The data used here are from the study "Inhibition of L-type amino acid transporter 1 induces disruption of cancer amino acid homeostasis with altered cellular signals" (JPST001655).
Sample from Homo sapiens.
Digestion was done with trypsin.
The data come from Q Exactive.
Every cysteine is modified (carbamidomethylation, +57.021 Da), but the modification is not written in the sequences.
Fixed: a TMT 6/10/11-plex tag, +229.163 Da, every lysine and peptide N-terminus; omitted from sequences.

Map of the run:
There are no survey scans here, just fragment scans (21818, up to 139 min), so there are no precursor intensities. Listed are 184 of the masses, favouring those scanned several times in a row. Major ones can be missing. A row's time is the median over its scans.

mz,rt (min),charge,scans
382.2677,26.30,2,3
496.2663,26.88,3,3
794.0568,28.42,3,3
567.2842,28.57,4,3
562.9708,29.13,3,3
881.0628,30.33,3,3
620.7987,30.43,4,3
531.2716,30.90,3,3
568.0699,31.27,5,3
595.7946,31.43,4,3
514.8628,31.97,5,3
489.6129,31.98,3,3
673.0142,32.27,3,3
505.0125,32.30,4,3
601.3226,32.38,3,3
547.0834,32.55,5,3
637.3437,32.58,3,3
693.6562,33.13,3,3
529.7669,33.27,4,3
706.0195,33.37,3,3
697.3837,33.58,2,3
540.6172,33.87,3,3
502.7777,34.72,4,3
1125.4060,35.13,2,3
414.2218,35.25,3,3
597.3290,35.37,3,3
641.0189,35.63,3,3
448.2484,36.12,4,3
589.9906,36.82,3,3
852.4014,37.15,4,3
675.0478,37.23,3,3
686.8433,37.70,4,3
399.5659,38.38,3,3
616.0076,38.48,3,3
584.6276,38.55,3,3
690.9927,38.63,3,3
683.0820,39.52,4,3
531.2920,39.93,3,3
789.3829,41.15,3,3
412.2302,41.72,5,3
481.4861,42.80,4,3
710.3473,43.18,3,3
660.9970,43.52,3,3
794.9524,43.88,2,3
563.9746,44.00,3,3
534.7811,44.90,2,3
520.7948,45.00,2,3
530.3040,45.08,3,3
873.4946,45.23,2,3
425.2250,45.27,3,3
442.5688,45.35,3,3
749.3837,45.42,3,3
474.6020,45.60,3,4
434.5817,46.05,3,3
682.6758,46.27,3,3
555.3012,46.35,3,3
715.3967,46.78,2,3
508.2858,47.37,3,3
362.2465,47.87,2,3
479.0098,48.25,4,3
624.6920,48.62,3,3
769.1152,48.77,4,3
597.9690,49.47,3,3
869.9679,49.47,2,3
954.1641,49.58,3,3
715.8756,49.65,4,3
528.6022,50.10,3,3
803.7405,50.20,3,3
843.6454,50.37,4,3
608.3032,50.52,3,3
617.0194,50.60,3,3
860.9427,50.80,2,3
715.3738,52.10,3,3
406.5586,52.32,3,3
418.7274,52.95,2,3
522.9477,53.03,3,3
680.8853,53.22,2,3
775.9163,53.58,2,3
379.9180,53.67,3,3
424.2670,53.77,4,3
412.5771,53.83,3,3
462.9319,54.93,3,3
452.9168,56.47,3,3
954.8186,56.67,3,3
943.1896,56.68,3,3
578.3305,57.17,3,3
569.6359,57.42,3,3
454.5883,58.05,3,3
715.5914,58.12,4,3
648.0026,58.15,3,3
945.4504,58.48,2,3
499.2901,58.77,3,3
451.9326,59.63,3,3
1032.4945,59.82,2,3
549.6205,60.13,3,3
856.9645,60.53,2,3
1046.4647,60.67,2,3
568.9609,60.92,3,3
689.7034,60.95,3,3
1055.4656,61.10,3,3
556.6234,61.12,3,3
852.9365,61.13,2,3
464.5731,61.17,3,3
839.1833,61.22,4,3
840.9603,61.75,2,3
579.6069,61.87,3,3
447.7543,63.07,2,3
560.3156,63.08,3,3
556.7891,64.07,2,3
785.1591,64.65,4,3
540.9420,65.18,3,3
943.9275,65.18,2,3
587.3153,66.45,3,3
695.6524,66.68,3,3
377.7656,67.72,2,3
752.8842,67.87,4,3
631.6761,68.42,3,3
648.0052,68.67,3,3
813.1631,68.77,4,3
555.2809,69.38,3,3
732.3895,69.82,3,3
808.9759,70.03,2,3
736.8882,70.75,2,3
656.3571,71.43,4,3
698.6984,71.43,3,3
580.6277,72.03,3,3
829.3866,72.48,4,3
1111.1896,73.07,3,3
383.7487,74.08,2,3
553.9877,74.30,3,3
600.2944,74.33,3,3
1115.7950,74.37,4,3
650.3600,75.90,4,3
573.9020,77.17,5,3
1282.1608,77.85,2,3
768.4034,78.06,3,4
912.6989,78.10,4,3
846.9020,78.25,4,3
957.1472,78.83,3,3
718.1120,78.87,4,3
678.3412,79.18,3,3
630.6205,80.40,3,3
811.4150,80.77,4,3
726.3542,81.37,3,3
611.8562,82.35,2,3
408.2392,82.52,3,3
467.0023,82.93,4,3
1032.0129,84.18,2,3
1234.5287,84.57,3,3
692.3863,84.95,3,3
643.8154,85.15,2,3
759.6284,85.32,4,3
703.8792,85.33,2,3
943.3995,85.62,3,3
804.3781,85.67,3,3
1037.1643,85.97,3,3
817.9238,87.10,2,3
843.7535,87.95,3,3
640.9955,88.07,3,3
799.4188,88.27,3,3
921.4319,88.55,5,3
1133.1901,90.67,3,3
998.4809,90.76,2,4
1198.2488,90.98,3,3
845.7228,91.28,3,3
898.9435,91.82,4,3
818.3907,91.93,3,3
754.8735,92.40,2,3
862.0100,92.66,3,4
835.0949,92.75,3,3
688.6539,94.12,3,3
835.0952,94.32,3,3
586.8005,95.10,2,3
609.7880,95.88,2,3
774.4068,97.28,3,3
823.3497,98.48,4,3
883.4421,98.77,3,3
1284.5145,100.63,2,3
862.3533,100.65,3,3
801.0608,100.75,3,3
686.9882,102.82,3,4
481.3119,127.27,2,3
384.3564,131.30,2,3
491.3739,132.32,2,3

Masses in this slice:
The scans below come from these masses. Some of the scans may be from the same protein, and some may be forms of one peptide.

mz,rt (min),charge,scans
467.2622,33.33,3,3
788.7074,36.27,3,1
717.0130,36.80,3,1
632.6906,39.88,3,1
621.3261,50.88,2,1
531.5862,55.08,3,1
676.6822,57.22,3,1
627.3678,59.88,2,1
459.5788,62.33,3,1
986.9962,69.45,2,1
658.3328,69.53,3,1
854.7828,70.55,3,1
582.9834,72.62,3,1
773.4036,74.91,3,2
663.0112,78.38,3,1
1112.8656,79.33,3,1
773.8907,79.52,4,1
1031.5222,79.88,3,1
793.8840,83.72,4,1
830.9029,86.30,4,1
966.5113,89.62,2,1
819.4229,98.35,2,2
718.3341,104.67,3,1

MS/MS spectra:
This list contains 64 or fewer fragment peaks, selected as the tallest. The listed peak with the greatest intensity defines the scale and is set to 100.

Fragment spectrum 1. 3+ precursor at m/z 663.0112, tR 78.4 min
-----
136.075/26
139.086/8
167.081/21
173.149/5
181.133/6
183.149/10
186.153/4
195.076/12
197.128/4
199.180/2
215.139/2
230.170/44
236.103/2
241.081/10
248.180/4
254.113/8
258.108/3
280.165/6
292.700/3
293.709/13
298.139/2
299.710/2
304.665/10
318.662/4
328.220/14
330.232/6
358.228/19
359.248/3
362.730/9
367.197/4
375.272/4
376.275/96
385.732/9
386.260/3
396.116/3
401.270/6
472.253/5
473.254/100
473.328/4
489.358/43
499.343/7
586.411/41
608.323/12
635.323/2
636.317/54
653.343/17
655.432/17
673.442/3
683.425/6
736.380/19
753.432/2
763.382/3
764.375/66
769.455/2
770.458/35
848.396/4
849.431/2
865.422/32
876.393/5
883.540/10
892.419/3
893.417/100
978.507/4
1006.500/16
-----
Ion assignments: y1 +K at 376.275; y2 +I at 489.358; y3 +P at 586.411; y3^2 at 293.709; b1 +Q at 358.228; b2 +D at 473.254; b3 +Y at 636.317; b4 +Q at 764.375; b5 +E at 893.417; b6 +I at 1006.500; y1-NH3 at 359.248; y4-H3PO4 at 655.432; y4-NH3 at 736.380; y4-H3PO4^2 at 328.220; y5-H3PO4 at 770.458; y5-H3PO4^2 at 385.732; y6-H3PO4 at 883.540; b5-NH3 at 876.393; a1 at 330.232; a3 at 608.323; a5 at 865.422; a6 at 978.507; QE internal at 258.108; LDS(ph) internal at 396.116; immonium Y at 136.075; intact tag at 230.170
Candidate sequences:
* QDYQEILDS(ph)PIK (99%)
Protein: Solute carrier family 35 member G2 (SLC35G2, Q8TBE7)

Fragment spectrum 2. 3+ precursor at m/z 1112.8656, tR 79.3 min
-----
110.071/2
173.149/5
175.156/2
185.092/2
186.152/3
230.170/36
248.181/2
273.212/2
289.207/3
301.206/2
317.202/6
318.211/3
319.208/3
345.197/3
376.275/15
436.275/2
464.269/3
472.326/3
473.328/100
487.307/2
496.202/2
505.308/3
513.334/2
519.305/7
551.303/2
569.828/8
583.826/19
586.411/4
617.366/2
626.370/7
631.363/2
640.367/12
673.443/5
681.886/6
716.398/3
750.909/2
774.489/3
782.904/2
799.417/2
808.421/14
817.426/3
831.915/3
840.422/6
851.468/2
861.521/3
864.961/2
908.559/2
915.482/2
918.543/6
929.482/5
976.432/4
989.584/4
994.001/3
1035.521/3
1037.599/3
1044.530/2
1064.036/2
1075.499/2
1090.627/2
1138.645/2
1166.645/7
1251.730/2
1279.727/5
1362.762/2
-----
Ion assignments: y1 +K at 376.275; y2 +P at 473.328; y3 +I at 586.411; y4 +S at 673.443; y5 +T at 774.489; y6 +S at 861.521; y7 +G at 918.543; y8 +A at 989.584; y9 +T at 1090.627; b1 +S at 317.202; b2 +F at 464.269; b3 +S at 551.303; b4 +K at 908.559; b5 +E at 1037.599; b5^2 at 519.305; b6 +E at 1166.645; b6^2 at 583.826; b7 +L at 1279.727; b7^2 at 640.367; b7-H2O^2 at 631.363; b8-CH4SO at 1362.762; a1 at 289.207; a2 at 436.275; a6 at 1138.645; a7 at 1251.730; KE internal at 487.307; intact tag at 230.170
Candidate sequences:
* SFSKEELM(ox)S(ph)S(ph)DLEETAGSTSIPK (90%)
Protein: Nucleolar protein 56 (NOP56, O00567)

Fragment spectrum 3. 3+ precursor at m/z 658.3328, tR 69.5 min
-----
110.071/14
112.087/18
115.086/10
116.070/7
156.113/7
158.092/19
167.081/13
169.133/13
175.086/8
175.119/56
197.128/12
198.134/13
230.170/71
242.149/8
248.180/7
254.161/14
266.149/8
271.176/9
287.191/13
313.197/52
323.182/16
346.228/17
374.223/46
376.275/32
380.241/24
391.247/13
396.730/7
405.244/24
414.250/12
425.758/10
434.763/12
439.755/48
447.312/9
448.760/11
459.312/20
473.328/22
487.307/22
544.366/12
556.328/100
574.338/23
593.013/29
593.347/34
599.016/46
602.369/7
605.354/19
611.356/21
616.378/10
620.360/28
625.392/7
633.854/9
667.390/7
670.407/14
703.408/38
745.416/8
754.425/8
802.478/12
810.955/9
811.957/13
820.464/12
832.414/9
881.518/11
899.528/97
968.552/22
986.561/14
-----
Ion assignments: y1 +R at 175.119; y5 at 616.378; y6 +S at 703.408; y7 +V at 802.478; y8 +P at 899.528; b1 +G at 287.191; b2 +S at 374.223; b3 +L at 487.307; y1-NH3 at 158.092; y2-NH3 at 271.176; y8-H2O at 881.518; y9-H3PO4 at 968.552; y11-H3PO4^2 at 611.356; b4-H3PO4 at 556.328; b6-H3PO4^2 at 405.244; a2 at 346.228; a3 at 459.312; PV-CO internal at 169.133; PV internal at 197.128; LQ internal at 242.149; PR internal at 254.161; immonium R-NH3 at 112.087; intact tag at 230.170
Candidate sequences:
* GSLS(ph)PRS(ph)PVSSLQIR (99%)
Protein: Protein AF-10 (MLLT10, P55197)

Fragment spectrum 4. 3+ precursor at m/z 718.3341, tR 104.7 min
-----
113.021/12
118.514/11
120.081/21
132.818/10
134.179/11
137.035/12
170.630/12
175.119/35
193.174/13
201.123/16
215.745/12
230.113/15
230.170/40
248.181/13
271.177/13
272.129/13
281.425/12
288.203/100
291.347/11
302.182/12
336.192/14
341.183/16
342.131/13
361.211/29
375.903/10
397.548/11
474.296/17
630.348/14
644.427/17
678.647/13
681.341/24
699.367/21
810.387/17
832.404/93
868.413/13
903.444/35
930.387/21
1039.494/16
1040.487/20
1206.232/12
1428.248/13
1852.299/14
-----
Ion assignments: y1 +R at 175.119; y2 +L at 288.203; y5 +FMD at 681.341; y6 +E at 810.387; y8 +TQ at 1039.494; b1 +M at 361.211; b2 +L at 474.296; b6 at 930.387; y2-NH3 at 271.177; b4-H3PO4 at 630.348; b6-H3PO4 at 832.404; b7-H3PO4 at 903.444; LS internal at 201.123; TQ internal at 230.113; immonium F at 120.081; intact tag at 230.170
Candidate sequences:
* MLSS(ph)SDAITQEFMDLR (40%)
* MLS(ph)SSDAITQEFMDLR (40%)
* MLSSS(ph)DAITQEFMDLR (15%)
Protein: Microtubule-actin cross-linking factor 1, isoforms 1/2/3/4/5 (MACF1, Q9UPN3)

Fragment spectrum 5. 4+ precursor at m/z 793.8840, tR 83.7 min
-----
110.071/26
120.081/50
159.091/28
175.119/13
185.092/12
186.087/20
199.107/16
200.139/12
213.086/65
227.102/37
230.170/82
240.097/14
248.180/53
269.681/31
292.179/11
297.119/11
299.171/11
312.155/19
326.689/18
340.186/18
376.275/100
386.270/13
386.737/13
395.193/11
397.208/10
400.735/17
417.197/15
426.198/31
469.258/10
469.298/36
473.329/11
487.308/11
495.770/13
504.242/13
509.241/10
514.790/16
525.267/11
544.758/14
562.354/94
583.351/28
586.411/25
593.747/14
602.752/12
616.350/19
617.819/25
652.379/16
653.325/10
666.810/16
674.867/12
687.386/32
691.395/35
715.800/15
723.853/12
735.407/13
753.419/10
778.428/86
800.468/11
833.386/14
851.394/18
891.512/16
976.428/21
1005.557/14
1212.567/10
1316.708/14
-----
Ion assignments: y1 +K at 376.275; y2 +W at 562.354; y3 +E at 691.395; y4 +S at 778.428; y5 +I at 891.512; y6 +N at 1005.557; y9 +PDV at 1316.708; b1 +R at 386.270; b8^2 at 602.752; b10^2 +PE at 715.800; b3-H3PO4 at 583.351; b3-H3PO4^2 at 292.179; b5-H3PO4 at 851.394; b5-H3PO4^2 at 426.198; b8-H2O^2 at 593.747; b10-H3PO4^2 at 666.810; a3 at 653.325; LGQ internal at 299.171; PDV internal at 312.155; PEL internal at 340.186; PELG internal at 397.208; PELGQ internal at 525.267; immonium W at 159.091; intact tag at 230.170
Candidate sequences:
* RQS(ph)ST(ph)PSAPELGQQPDVNISEWK (75%)
* RQS(ph)S(ph)TPSAPELGQQPDVNISEWK (20%)
Protein: Phosphorylase b kinase regulatory subunit beta (PHKB, Q93100)

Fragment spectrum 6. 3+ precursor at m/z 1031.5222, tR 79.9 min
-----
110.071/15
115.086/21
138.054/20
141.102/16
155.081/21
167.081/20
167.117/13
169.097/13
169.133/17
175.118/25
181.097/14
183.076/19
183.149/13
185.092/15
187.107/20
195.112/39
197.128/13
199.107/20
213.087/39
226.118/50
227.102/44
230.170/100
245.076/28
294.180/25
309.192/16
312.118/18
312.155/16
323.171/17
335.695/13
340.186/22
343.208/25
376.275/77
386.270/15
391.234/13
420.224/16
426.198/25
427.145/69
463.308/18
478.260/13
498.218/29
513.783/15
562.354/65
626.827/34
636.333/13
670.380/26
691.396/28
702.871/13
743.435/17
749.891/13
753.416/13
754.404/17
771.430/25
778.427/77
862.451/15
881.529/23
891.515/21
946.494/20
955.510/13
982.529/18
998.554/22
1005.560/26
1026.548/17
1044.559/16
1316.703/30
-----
Ion assignments: y1 +K at 376.275; y2 +W at 562.354; y3 +E at 691.396; y4 +S at 778.427; y5 +I at 891.515; y6 +N at 1005.560; y9 +PDV at 1316.703; b1 +R at 386.270; b4-H3PO4 at 670.380; b4-H3PO4^2 at 335.695; b5-H3PO4 at 771.430; b5-H2O^2 at 426.198; b7-H3PO4 at 955.510; b7-H3PO4^2 at 478.260; b8-H3PO4 at 1026.548; b8-H3PO4^2 at 513.783; b10-H3PO4^2 at 626.827; PDV internal at 312.155; PEL internal at 340.186; intact tag at 230.170
Candidate sequences:
* RQSS(ph)TPSAPELGQQPDVNISEWK (45%)
* RQS(ph)STPSAPELGQQPDVNISEWK (20%)
* RQSST(ph)PSAPELGQQPDVNISEWK (20%)
* RQSSTPS(ph)APELGQQPDVNISEWK (15%)
Protein: Phosphorylase b kinase regulatory subunit beta (PHKB, Q93100)

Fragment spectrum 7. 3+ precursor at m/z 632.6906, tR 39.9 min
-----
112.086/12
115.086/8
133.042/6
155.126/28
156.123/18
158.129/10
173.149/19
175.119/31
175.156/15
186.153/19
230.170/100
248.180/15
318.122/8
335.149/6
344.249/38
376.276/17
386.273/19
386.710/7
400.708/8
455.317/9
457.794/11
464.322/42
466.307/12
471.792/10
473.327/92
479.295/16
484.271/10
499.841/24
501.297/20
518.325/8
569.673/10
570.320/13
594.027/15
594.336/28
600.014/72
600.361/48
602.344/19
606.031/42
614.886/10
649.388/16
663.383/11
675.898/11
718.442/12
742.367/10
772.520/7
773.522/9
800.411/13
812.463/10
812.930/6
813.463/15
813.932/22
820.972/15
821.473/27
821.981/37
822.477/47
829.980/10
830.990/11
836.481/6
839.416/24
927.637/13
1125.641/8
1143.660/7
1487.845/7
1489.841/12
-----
Ion assignments: y1 +K at 376.276; y2 +P at 473.327; y4 +PK at 927.637; y4^2 at 464.322; y5^2 +A at 499.841; y7^2 +TE at 614.886; b1 +R at 386.273; b2 +D at 501.297; y2-H2O at 455.317; b2-NH3 at 484.271; b3-H3PO4 at 570.320; b5-H3PO4 at 800.411; b5-H3PO4^2 at 400.708; b8-H3PO4^2 at 663.383; immonium R-NH3 at 112.086; intact tag at 230.170
Candidate sequences:
* RDS(ph)TEAPKPK (95%)
Protein: Integrator complex subunit 1 (INTS1, Q8N201)

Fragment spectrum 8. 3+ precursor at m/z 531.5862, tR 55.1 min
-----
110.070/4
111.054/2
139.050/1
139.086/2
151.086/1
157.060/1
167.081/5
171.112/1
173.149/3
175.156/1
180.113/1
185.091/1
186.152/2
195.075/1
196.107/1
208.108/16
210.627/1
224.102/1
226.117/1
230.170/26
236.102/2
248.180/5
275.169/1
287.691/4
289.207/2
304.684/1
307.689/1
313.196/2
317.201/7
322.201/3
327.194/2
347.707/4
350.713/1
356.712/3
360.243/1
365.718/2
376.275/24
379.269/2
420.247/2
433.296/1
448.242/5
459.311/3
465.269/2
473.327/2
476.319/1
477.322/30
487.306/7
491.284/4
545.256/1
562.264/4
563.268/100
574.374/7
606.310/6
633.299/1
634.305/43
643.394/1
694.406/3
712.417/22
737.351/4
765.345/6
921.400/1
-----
Ion assignments: y1 +K at 376.275; y2 +T at 477.322; y3 +P at 574.374; y3^2 at 287.691; b1 +S at 317.201; b2 +M at 448.242; b3 +D at 563.268; b4 +A at 634.305; b5 +M at 765.345; y2-H2O at 459.311; y4-H3PO4 at 643.394; y4-H3PO4^2 at 322.201; y5-H3PO4^2 at 365.718; b3-H2O at 545.256; b7-H3PO4 at 921.400; a1 at 289.207; a2 at 420.247; a4 at 606.310; a5 at 737.351; intact tag at 230.170
Candidate sequences:
* SMDAMSS(ph)PTK (95%)
Protein: Microtubule-actin cross-linking factor 1, isoforms 1/2/3/4/5 (MACF1, Q9UPN3)

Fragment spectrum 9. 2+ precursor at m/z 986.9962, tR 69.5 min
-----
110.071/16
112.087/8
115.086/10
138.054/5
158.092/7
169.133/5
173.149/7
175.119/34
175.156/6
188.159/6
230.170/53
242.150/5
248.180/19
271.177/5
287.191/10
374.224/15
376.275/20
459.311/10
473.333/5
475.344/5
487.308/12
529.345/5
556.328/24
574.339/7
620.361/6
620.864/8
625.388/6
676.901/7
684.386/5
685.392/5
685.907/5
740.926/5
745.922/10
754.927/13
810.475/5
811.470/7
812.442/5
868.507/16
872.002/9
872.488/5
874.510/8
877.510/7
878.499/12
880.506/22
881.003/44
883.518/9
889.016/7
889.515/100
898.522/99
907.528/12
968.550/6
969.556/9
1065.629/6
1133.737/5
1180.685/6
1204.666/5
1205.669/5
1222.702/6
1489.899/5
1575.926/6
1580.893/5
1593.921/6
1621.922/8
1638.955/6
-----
Ion assignments: y1 +R at 175.119; y4 +LQI at 529.345; b1 +G at 287.191; b2 +S at 374.224; b3 +L at 487.308; y1-NH3 at 158.092; y2-NH3 at 271.177; y6-H3PO4 at 685.392; y9-H3PO4 at 968.550; b4-H3PO4 at 556.328; a3 at 459.311; immonium R-NH3 at 112.087; intact tag at 230.170
Candidate sequences:
* GSLS(ph)PRSPVSS(ph)LQIR (35%)
* GSLSPRS(ph)PVSS(ph)LQIR (35%)
* GSLS(ph)PRSPVS(ph)SLQIR (10%)
* GSLSPRS(ph)PVS(ph)SLQIR (10%)
Protein: Protein AF-10 (MLLT10, P55197)

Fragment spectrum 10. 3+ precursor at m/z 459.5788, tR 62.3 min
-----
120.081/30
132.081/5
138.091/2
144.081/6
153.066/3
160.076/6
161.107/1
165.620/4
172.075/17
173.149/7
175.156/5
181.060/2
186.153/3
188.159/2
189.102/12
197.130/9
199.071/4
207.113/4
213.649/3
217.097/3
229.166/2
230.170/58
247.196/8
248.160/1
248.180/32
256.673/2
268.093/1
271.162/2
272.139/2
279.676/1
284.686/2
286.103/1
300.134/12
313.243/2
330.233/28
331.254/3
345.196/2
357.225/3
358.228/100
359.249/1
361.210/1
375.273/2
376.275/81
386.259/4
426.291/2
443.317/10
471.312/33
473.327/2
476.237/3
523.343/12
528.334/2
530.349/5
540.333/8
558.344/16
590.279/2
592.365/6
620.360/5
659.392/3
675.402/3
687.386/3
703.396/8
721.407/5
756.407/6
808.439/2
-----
Ion assignments: y1 +K at 376.275; y2 +F at 523.343; b1 +Q at 358.228; b2 +L at 471.312; b3 +S at 558.344; b4 +E at 687.386; y1-NH3 at 359.249; y3-H3PO4 at 592.365; y4-H3PO4 at 721.407; y4-H3PO4^2 at 361.210; y5-H3PO4 at 808.439; b3-H2O at 540.333; b5-H3PO4 at 756.407; a1 at 330.233; a2 at 443.317; a3 at 530.349; a4 at 659.392; immonium F at 120.081; intact tag at 230.170
Candidate sequences:
* QLSES(ph)FK (99%)
Protein: FACT complex subunit SSRP1 (SSRP1, Q08945)

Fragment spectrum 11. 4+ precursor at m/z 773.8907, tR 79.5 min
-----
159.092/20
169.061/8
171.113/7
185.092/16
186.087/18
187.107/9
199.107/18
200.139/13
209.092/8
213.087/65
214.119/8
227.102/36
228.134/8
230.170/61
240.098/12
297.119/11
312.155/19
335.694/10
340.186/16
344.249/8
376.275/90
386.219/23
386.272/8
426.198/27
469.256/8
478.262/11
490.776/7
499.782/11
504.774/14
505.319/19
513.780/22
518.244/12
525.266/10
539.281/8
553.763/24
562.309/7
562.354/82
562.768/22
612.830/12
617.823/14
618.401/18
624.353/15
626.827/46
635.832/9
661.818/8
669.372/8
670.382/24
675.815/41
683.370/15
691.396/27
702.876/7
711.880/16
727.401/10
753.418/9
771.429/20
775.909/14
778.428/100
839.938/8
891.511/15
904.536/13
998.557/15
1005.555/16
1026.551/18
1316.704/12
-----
Ion assignments: y1 +K at 376.275; y2 +W at 562.354; y3 +E at 691.396; y4 +S at 778.428; y5 +I at 891.511; y6 +N at 1005.555; y9 +PDV at 1316.704; b1 +R at 386.272; b8^2 at 562.768; b10^2 +PE at 675.815; b4-H3PO4 at 670.382; b4-H3PO4^2 at 335.694; b5-H3PO4 at 771.429; b5-H3PO4^2 at 386.219; b5-H2O^2 at 426.198; b7-H3PO4^2 at 478.262; b7-H2O^2 at 518.244; b8-H3PO4 at 1026.551; b8-H3PO4^2 at 513.780; b8-H2O^2 at 553.763; b9-H3PO4^2 at 562.309; b10-H3PO4^2 at 626.827; b11-H3PO4^2 at 683.370; b12-H3PO4^2 at 711.880; b13-H3PO4^2 at 775.909; b14-H3PO4^2 at 839.938; LG internal at 171.113; PS internal at 185.092; GQ internal at 186.087; TP internal at 199.107; NI-CO internal at 200.139; PE-H2O internal at 209.092; PD internal at 213.087; VN internal at 214.119; PE internal at 227.102; NI internal at 228.134; PDV internal at 312.155; PEL internal at 340.186; PELGQ internal at 525.266; PDVNI internal at 539.281; immonium W at 159.092; intact tag at 230.170
Candidate sequences:
* RQSS(ph)TPSAPELGQQPDVNISEWK (55%)
* RQS(ph)STPSAPELGQQPDVNISEWK (25%)
* RQSST(ph)PSAPELGQQPDVNISEWK (15%)
Protein: Phosphorylase b kinase regulatory subunit beta (PHKB, Q93100)

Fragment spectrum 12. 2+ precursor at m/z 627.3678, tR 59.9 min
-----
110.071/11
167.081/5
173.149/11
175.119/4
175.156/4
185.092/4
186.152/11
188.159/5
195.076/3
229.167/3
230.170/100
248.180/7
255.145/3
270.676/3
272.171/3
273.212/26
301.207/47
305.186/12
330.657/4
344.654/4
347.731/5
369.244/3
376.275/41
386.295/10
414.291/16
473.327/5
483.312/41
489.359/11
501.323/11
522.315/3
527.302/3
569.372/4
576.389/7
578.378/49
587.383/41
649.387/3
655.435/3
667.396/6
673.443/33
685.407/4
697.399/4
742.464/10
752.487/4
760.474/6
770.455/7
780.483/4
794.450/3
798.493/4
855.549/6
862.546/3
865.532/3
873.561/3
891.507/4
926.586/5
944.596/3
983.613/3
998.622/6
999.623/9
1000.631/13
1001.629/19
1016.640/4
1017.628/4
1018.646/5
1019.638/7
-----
Ion assignments: y1 +K at 376.275; y2 +I at 489.359; y3 +S at 576.389; y4 +P at 673.443; b1 +A at 301.207; b2 +I at 414.291; y4-H2O at 655.435; y5-H3PO4 at 742.464; y6-H3PO4 at 855.549; b3-H3PO4 at 483.312; b5-H3PO4 at 667.396; b6-H3PO4 at 780.483; a1 at 273.212; a2 at 386.295; parent-H3PO4^2 at 578.378; PS-H2O internal at 167.081; PS internal at 185.092; intact tag at 230.170
Candidate sequences:
* AIS(ph)PSIK (45%)
* ALS(ph)PSLK (45%)
Protein: Integrator complex subunit 1 (INTS1, Q8N201) (or a close relative)

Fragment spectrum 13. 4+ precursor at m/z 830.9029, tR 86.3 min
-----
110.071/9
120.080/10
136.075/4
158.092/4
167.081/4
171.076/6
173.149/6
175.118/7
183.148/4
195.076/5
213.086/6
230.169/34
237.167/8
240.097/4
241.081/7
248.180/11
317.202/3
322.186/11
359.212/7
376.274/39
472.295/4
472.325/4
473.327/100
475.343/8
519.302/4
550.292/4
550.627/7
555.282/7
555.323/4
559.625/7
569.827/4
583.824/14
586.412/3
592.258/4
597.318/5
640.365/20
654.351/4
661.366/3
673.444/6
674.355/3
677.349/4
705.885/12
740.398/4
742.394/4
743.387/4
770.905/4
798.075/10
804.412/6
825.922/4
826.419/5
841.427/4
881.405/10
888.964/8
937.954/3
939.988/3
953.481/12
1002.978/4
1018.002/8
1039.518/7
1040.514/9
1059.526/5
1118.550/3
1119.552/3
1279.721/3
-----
Ion assignments: y1 +K at 376.274; y2 +P at 473.327; y2^2 at 237.167; y3 +I at 586.412; y4 +S at 673.444; b1 +S at 317.202; b5^2 at 519.302; b6^2 +E at 583.824; b7 +L at 1279.721; b7^2 at 640.365; b8^2 +M at 705.885; b9-H3PO4^2 at 740.398; b11-H3PO4^2 at 881.405; b12-H3PO4^2 at 937.954; immonium F at 120.080; intact tag at 230.169
Candidate sequences:
* SFSKEELMS(ph)S(ph)DLEETAGSTSIPK (45%)
* SFSKEELMS(ph)SDLEETAGS(ph)TSIPK (20%)
* SFSKEELMS(ph)SDLEET(ph)AGSTSIPK (15%)
* SFSKEELMS(ph)SDLEETAGST(ph)SIPK (10%)
Protein: Nucleolar protein 56 (NOP56, O00567)

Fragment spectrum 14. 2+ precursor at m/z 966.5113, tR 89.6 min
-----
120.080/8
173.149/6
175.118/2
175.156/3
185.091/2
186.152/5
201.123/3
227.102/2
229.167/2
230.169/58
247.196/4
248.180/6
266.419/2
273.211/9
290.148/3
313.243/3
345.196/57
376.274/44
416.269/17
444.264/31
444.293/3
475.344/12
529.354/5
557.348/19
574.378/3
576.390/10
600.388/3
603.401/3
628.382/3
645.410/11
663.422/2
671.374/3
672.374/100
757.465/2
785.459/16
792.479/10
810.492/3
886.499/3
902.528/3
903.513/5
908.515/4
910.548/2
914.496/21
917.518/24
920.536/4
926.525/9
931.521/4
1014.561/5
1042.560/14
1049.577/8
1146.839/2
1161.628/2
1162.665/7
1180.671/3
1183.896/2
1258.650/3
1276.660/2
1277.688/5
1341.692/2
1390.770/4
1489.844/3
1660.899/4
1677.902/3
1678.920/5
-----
Ion assignments: y1 +K at 376.274; y2 +V at 475.344; y3 +T at 576.390; b1 +D at 345.196; b2 +V at 444.264; b3 +L at 557.348; b4 +D at 672.374; b5 +I at 785.459; b6 +E at 914.496; b7 +Q at 1042.560; y4-H3PO4 at 645.410; y5-H3PO4 at 792.479; y6-H3PO4 at 920.536; y7-H3PO4 at 1049.577; y8-H3PO4 at 1162.665; y9-H3PO4 at 1277.688; y10-H3PO4 at 1390.770; y11-H3PO4 at 1489.844; b9-H3PO4 at 1258.650; a2 at 416.269; a3 at 529.354; a5 at 757.465; a7 at 1014.561; parent-H3PO4^2 at 917.518; TV internal at 201.123; immonium F at 120.080; intact tag at 230.169
Candidate sequences:
* DVLDIEQFS(ph)TVK (95%)
Protein: G protein-coupled receptor kinase 5 (GRK5, P34947) (or a close relative)

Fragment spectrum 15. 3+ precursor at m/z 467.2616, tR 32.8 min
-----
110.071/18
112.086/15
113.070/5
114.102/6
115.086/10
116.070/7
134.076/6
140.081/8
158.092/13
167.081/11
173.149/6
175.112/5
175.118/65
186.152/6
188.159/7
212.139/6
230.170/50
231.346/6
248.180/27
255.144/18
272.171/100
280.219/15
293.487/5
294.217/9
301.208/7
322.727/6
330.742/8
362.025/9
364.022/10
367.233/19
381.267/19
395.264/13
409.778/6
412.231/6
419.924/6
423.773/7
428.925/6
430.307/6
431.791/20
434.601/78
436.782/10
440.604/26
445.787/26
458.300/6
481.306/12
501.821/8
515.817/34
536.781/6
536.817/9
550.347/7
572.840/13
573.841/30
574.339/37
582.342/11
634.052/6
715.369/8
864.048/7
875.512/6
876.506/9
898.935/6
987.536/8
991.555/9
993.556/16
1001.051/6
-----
Ion assignments: y1 +R at 175.118; y2 +P at 272.171; b1^2 +K at 294.217; b3^2 +TT at 395.264; b4^2 +T at 445.787; b5^2 +A at 481.306; y1-NH3 at 158.092; y2-NH3 at 255.144; y4-H3PO4 at 412.231; y7-H3PO4 at 715.369; b4-H2O^2 at 436.782; b6-H3PO4^2 at 515.817; parent-H3PO4^3 at 434.601; immonium R-NH3 at 112.086; intact tag at 230.170
Candidate sequences:
* KTTTAS(ph)PR (99%)
Protein: Microtubule-actin cross-linking factor 1, isoforms 1/2/3/4/5 (MACF1, Q9UPN3)

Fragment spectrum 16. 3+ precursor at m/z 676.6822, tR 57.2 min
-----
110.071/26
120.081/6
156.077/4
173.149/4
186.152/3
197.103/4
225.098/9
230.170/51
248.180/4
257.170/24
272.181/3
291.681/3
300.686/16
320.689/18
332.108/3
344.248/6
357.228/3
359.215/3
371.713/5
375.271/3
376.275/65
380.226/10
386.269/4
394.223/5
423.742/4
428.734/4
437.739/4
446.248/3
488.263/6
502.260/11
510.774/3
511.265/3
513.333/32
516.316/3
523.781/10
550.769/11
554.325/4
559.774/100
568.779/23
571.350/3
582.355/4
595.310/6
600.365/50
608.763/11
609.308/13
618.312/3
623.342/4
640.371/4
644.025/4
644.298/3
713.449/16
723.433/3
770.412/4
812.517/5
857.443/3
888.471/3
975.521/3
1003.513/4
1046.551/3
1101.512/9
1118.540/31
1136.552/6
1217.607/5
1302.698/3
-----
Ion assignments: y1 +K at 376.275; y2 +H at 513.333; y2^2 at 257.170; y3 +S at 600.365; y3^2 at 300.686; y4 +I at 713.449; y4^2 at 357.228; y5 +V at 812.517; b1 +R at 386.269; b3 +QG at 571.350; b8^2 at 608.763; y3-H2O at 582.355; y3-H2O^2 at 291.681; b3-NH3 at 554.325; b4-H3PO4 at 640.371; b4-H3PO4^2 at 320.689; b5-H3PO4^2 at 394.223; b6-H3PO4^2 at 437.739; b7-H3PO4 at 1003.513; b7-H3PO4^2 at 502.260; b8-H3PO4 at 1118.540; b8-H3PO4^2 at 559.774; b9-H3PO4 at 1217.607; b9-H3PO4^2 at 609.308; parent-H3PO4^3 at 644.025; SH-CO internal at 197.103; SH internal at 225.098; SED internal at 332.108; immonium H at 110.071; immonium F at 120.081; intact tag at 230.170
Candidate sequences:
* RQGS(ph)FSEDVISHK (99%)
Protein: Microtubule-actin cross-linking factor 1, isoforms 1/2/3/4/5 (MACF1, Q9UPN3)

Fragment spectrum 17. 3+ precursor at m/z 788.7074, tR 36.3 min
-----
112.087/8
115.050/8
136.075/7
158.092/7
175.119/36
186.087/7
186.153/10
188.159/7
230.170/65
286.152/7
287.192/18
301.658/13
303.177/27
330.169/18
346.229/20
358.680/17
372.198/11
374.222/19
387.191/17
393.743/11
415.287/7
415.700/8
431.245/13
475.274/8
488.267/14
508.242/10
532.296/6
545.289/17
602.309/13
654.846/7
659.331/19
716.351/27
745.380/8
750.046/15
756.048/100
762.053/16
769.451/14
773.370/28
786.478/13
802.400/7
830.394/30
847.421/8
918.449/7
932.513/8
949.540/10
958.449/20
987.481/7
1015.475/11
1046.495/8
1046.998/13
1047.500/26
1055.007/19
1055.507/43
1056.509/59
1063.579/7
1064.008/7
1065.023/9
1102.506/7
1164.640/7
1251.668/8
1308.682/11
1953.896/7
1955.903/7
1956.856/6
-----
Ion assignments: y1 +R at 175.119; y2 +Q at 303.177; b1 +G at 287.192; b2 +S at 374.222; b3 +G at 431.245; b4 +G at 488.267; b5 +G at 545.289; b6 +G at 602.309; b7 +G at 659.331; b8 +G at 716.351; b9 +G at 773.370; b10 +G at 830.394; b11 +Q at 958.449; b12 +G at 1015.475; b13 +S at 1102.506; y1-NH3 at 158.092; y2-NH3 at 286.152; y3-H3PO4 at 372.198; y5-H3PO4 at 786.478; y5-H3PO4^2 at 393.743; y6-H3PO4 at 949.540; y6-H3PO4^2 at 475.274; y7-H3PO4 at 1063.579; y7-H3PO4^2 at 532.296; y8-H3PO4 at 1164.640; y9-H3PO4 at 1251.668; y10-H3PO4 at 1308.682; y10-H3PO4^2 at 654.846; y18-H3PO4^2 at 918.449; a2 at 346.229; a9 at 745.380; a10 at 802.400; a12 at 987.481; parent-H3PO4^3 at 756.048; GG internal at 115.050; GQ internal at 186.087; GK internal at 415.287; immonium R-NH3 at 112.087; immonium Y at 136.075; intact tag at 230.170
Candidate sequences:
* GSGGGGGGGGQGSTNYGKS(ph)QR (99%)
Protein: Isoform 3 of Heterogeneous nuclear ribonucleoprotein A/B (HNRNPAB, Q99729-3)

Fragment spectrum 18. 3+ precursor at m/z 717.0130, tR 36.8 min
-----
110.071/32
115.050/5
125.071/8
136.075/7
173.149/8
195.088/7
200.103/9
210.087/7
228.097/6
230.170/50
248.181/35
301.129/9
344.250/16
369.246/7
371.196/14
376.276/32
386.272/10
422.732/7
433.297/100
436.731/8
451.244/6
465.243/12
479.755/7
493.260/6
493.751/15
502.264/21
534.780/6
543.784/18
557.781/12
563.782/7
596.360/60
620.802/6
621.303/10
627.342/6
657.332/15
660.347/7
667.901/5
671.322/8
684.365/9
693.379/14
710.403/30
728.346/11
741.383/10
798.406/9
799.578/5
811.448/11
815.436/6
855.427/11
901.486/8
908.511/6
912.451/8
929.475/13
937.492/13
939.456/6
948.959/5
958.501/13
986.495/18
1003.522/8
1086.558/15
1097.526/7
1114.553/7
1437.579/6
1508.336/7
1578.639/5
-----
Ion assignments: y1 +K at 376.276; y2 +G at 433.297; y3 +Y at 596.360; y4 +N at 710.403; y5 +T at 811.448; b1 +R at 386.272; b8 at 815.436; b9^2 +G at 436.731; b10 +G at 929.475; b10^2 at 465.243; b11 +G at 986.495; b11^2 at 493.751; b12 +Q at 1114.553; b12^2 at 557.781; y4-NH3 at 693.379; y7-H3PO4 at 937.492; b5-NH3 at 627.342; b7-NH3 at 741.383; b7-NH3^2 at 371.196; b8-NH3 at 798.406; b9-NH3 at 855.427; b10-NH3 at 912.451; b12-NH3 at 1097.526; b14-H3PO4^2 at 620.802; b15-H3PO4^2 at 671.322; b16-H3PO4^2 at 728.346; a10 at 901.486; a11 at 958.501; a12 at 1086.558; GG internal at 115.050; immonium Y at 136.075; intact tag at 230.170
Candidate sequences:
* RGSGGGGGGGGQGS(ph)TNYGK (98%)
Protein: Isoform 3 of Heterogeneous nuclear ribonucleoprotein A/B (HNRNPAB, Q99729-3)

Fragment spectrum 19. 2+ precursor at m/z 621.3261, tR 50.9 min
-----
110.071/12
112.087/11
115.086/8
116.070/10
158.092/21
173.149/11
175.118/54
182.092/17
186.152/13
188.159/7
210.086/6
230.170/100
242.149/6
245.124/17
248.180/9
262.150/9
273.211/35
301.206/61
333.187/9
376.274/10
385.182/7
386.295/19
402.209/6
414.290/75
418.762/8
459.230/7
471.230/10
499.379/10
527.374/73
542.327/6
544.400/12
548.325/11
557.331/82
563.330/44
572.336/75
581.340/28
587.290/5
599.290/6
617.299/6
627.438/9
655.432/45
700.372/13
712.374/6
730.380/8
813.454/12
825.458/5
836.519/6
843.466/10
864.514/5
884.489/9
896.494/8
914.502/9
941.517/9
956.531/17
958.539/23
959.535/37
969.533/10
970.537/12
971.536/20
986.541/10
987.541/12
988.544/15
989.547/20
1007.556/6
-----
Ion assignments: y1 +R at 175.118; y2 +S at 262.150; y3 +A at 333.187; y8^2 at 471.230; b1 +A at 301.206; b2 +L at 414.290; b3 +L at 527.374; b4 +Q at 655.432; y1-NH3 at 158.092; y2-NH3 at 245.124; y4-H3PO4 at 402.209; y6-H3PO4 at 617.299; y7-H3PO4 at 730.380; y8-H3PO4 at 843.466; a1 at 273.211; a2 at 386.295; a3 at 499.379; a4 at 627.438; parent-H3PO4^2 at 572.336; LQ internal at 242.149; immonium R-NH3 at 112.087; intact tag at 230.170
Candidate sequences:
* ALLQSS(ph)ASR (95%)
* ALLQS(ph)SASR (5%)
Protein: Proliferation-associated protein 2G4 (PA2G4, Q9UQ80)

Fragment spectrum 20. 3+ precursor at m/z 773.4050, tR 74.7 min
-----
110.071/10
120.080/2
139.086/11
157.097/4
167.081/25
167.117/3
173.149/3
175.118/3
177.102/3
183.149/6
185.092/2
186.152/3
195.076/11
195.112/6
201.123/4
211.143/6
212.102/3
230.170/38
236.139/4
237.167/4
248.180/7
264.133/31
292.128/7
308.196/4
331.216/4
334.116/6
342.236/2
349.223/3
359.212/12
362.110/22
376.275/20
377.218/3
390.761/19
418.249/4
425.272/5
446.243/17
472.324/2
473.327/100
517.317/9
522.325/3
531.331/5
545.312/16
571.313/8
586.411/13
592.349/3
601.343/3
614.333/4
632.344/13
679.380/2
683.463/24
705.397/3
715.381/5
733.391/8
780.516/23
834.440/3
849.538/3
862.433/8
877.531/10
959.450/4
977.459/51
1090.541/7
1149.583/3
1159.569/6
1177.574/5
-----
Ion assignments: y1 +K at 376.275; y2 +P at 473.327; y2^2 at 237.167; y3 +L at 586.411; y4 +P at 683.463; y4^2 at 342.236; y5 +P at 780.516; y5^2 at 390.761; y8^2 +PPS(ph) at 571.313; b1 +E at 359.212; b2 +S at 446.243; b3 +V at 545.312; b4 +S at 632.344; b5 +T at 733.391; b6 +E at 862.433; b7 +D at 977.459; b8 +L at 1090.541; b9 +S at 1177.574; y6-H3PO4 at 849.538; y6-H3PO4^2 at 425.272; y8-H3PO4^2 at 522.325; b4-H2O at 614.333; b5-H2O at 715.381; b7-H2O at 959.450; b9-H2O at 1159.569; a1 at 331.216; a2 at 418.249; a3 at 517.317; a5 at 705.397; a6 at 834.440; a9 at 1149.583; SP-CO internal at 157.097; SP-H2O internal at 167.081; PP-CO internal at 167.117; PL-CO internal at 183.149; SP internal at 185.092; PP internal at 195.112; LS internal at 201.123; PL internal at 211.143; PPL internal at 308.196; PPS(ph) internal at 362.110; intact tag at 230.170
Candidate sequences:
* ESVSTEDLSPPS(ph)PPLPK (99%)
Protein: RE1-silencing transcription factor (REST, Q13127)

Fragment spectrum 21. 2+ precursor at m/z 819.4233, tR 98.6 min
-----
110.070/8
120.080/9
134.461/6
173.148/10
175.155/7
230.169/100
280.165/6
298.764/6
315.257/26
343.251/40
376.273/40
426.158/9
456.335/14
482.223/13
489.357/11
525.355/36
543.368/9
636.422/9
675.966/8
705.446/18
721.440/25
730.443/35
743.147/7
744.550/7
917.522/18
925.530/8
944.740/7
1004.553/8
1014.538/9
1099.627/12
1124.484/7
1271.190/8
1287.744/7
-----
Ion assignments: y1 +K at 376.273; y2 +I at 489.357; y3 +F at 636.422; b1 +I at 343.251; b2 +L at 456.335; y4-H3PO4 at 705.446; y6-H3PO4 at 917.522; b3-H3PO4 at 525.355; a1 at 315.257; immonium F at 120.080; intact tag at 230.169
Candidate sequences:
* ILS(ph)PDS(ph)FIK (99%)
Protein: Abnormal spindle-like microcephaly-associated protein (ASPM, Q8IZT6)

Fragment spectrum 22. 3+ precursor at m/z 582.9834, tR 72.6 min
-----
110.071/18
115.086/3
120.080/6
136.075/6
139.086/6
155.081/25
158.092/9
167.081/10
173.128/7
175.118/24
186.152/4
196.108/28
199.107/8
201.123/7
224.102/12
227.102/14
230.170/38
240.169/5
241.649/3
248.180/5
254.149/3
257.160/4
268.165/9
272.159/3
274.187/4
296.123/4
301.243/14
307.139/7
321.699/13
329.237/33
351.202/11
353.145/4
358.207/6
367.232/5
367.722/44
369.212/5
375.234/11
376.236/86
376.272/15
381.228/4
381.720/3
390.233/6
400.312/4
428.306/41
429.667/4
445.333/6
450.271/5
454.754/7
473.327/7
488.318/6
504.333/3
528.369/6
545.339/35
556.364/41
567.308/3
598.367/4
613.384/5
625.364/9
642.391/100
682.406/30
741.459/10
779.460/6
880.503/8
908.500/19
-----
Ion assignments: y1 +R at 175.118; y2 +V at 274.187; y3 +T at 375.234; y4 +I at 488.318; y5 +G at 545.339; y6 +P at 642.391; y6^2 at 321.699; y7 +V at 741.459; b1 +V at 329.237; b2 +V at 428.306; b3 +Q at 556.364; b4 +G at 613.384; y1-NH3 at 158.092; y2-NH3 at 257.160; y3-NH3 at 358.207; y6-NH3 at 625.364; b5-H3PO4 at 682.406; b6-H3PO4 at 779.460; b7-H3PO4 at 908.500; a1 at 301.243; a2 at 400.312; a3 at 528.369; PG internal at 155.081; TV-CO internal at 173.128; PE-CO internal at 199.107; TV internal at 201.123; PE internal at 227.102; VPG internal at 254.149; PGI internal at 268.165; GIT internal at 272.159; VPGI internal at 367.232; PGIT internal at 369.212; intact tag at 230.170
Candidate sequences:
* VVQGS(ph)PEVPGITVR (99%)
Protein: Integrator complex subunit 1 (INTS1, Q8N201)

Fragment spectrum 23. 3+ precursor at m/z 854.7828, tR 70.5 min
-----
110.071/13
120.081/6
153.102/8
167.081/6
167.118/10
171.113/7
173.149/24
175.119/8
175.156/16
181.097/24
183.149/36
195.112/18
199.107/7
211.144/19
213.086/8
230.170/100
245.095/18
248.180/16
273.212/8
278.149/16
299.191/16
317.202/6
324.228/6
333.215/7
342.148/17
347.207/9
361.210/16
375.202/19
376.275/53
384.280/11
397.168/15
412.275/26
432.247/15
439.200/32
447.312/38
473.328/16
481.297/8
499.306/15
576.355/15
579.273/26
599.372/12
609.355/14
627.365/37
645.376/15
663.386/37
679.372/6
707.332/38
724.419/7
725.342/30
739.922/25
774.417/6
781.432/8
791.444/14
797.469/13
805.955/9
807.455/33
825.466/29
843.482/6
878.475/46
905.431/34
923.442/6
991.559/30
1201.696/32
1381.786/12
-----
Ion assignments: y1 +K at 376.275; y2 +A at 447.312; y3 +E at 576.355; y4 +S at 663.386; y5 +Q at 791.444; y6 +S at 878.475; y7 +L at 991.559; y9 +PI at 1201.696; b1 +S(ph) at 397.168; b4 +LSQ at 725.342; b6 +PT at 923.442; y4-H2O at 645.376; y5-NH3 at 774.417; y11-CH4SO at 1381.786; b2-H3PO4 at 412.275; b3-H3PO4 at 499.306; b3-H2O at 579.273; b4-H3PO4 at 627.365; b4-H2O at 707.332; b5-H3PO4 at 724.419; b6-H3PO4 at 825.466; b6-H2O at 905.431; PP-CO internal at 167.118; PT-CO internal at 171.113; PT-H2O internal at 181.097; PI-CO internal at 183.149; PP internal at 195.112; PT internal at 199.107; PI internal at 211.144; PM(ox) internal at 245.095; PIL internal at 324.228; PPM(ox) internal at 342.148; PPPM(ox) internal at 439.200; intact tag at 230.170
Candidate sequences:
* S(ph)LSQPTPPPM(ox)PILSQSEAK (98%)
Protein: Microtubule-actin cross-linking factor 1, isoforms 1/2/3/4/5 (MACF1, Q9UPN3)

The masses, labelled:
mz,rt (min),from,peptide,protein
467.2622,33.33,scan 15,KTTTAS(ph)PR,MACF1
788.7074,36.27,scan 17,GSGGGGGGGGQGSTNYGKS(ph)QR,HNRNPAB
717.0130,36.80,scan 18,RGSGGGGGGGGQGS(ph)TNYGK,HNRNPAB
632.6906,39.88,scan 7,RDS(ph)TEAPKPK,INTS1
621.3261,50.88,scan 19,ALLQSS(ph)ASR (site uncertain),PA2G4
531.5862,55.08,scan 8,SMDAMSS(ph)PTK,MACF1
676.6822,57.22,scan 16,RQGS(ph)FSEDVISHK,MACF1
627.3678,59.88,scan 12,AIS(ph)PSIK (I or L uncertain),INTS1 (or a close relative)
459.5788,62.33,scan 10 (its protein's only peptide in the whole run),QLSES(ph)FK,SSRP1 (rests on one peptide)
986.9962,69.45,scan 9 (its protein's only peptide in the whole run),GSLS(ph)PRSPVSS(ph)LQIR (site uncertain),MLLT10 (rests on one peptide)
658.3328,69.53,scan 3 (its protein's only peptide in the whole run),GSLS(ph)PRS(ph)PVSSLQIR,MLLT10 (rests on one peptide)
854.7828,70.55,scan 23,S(ph)LSQPTPPPM(ox)PILSQSEAK,MACF1
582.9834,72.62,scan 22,VVQGS(ph)PEVPGITVR,INTS1
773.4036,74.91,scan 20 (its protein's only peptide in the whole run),ESVSTEDLSPPS(ph)PPLPK,REST (rests on one peptide)
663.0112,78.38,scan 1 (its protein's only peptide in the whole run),QDYQEILDS(ph)PIK,SLC35G2 (rests on one peptide)
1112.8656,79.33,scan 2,SFSKEELM(ox)S(ph)S(ph)DLEETAGSTSIPK,NOP56
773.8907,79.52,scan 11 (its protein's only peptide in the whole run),RQSS(ph)TPSAPELGQQPDVNISEWK (site uncertain),PHKB (rests on one peptide)
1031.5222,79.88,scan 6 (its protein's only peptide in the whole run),RQSS(ph)TPSAPELGQQPDVNISEWK (site uncertain),PHKB (rests on one peptide)
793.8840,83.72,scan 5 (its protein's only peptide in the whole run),RQS(ph)ST(ph)PSAPELGQQPDVNISEWK (site uncertain),PHKB (rests on one peptide)
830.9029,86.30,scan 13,SFSKEELMS(ph)S(ph)DLEETAGSTSIPK (site uncertain),NOP56
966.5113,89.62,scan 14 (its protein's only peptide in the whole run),DVLDIEQFS(ph)TVK,GRK5 (or a close relative) (rests on one peptide)
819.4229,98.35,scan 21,ILS(ph)PDS(ph)FIK,ASPM
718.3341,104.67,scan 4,MLSS(ph)SDAITQEFMDLR (site uncertain),MACF1

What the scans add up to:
- Scans 4, 8, 15, 16 and 23: 5 peptides of Microtubule-actin cross-linking factor 1, isoforms 1/2/3/4/5 (MACF1, Q9UPN3). These scans cover residues 1374-1389, 3924-3936, 4490-4499, 6967-6985 and 7375-7382 of its 7388 residues.
- Scans 7, 12 and 22: 3 peptides of Integrator complex subunit 1 (INTS1, Q8N201). These scans cover residues 102-108, 1316-1325 and 1391-1404 of its 2190 residues. 1 of the peptides could also come from a close relative.
- Scans 17 and 18: 2 peptides of Isoform 3 of Heterogeneous nuclear ribonucleoprotein A/B (HNRNPAB, Q99729-3). These scans cover residues 253-274 of its 285 residues.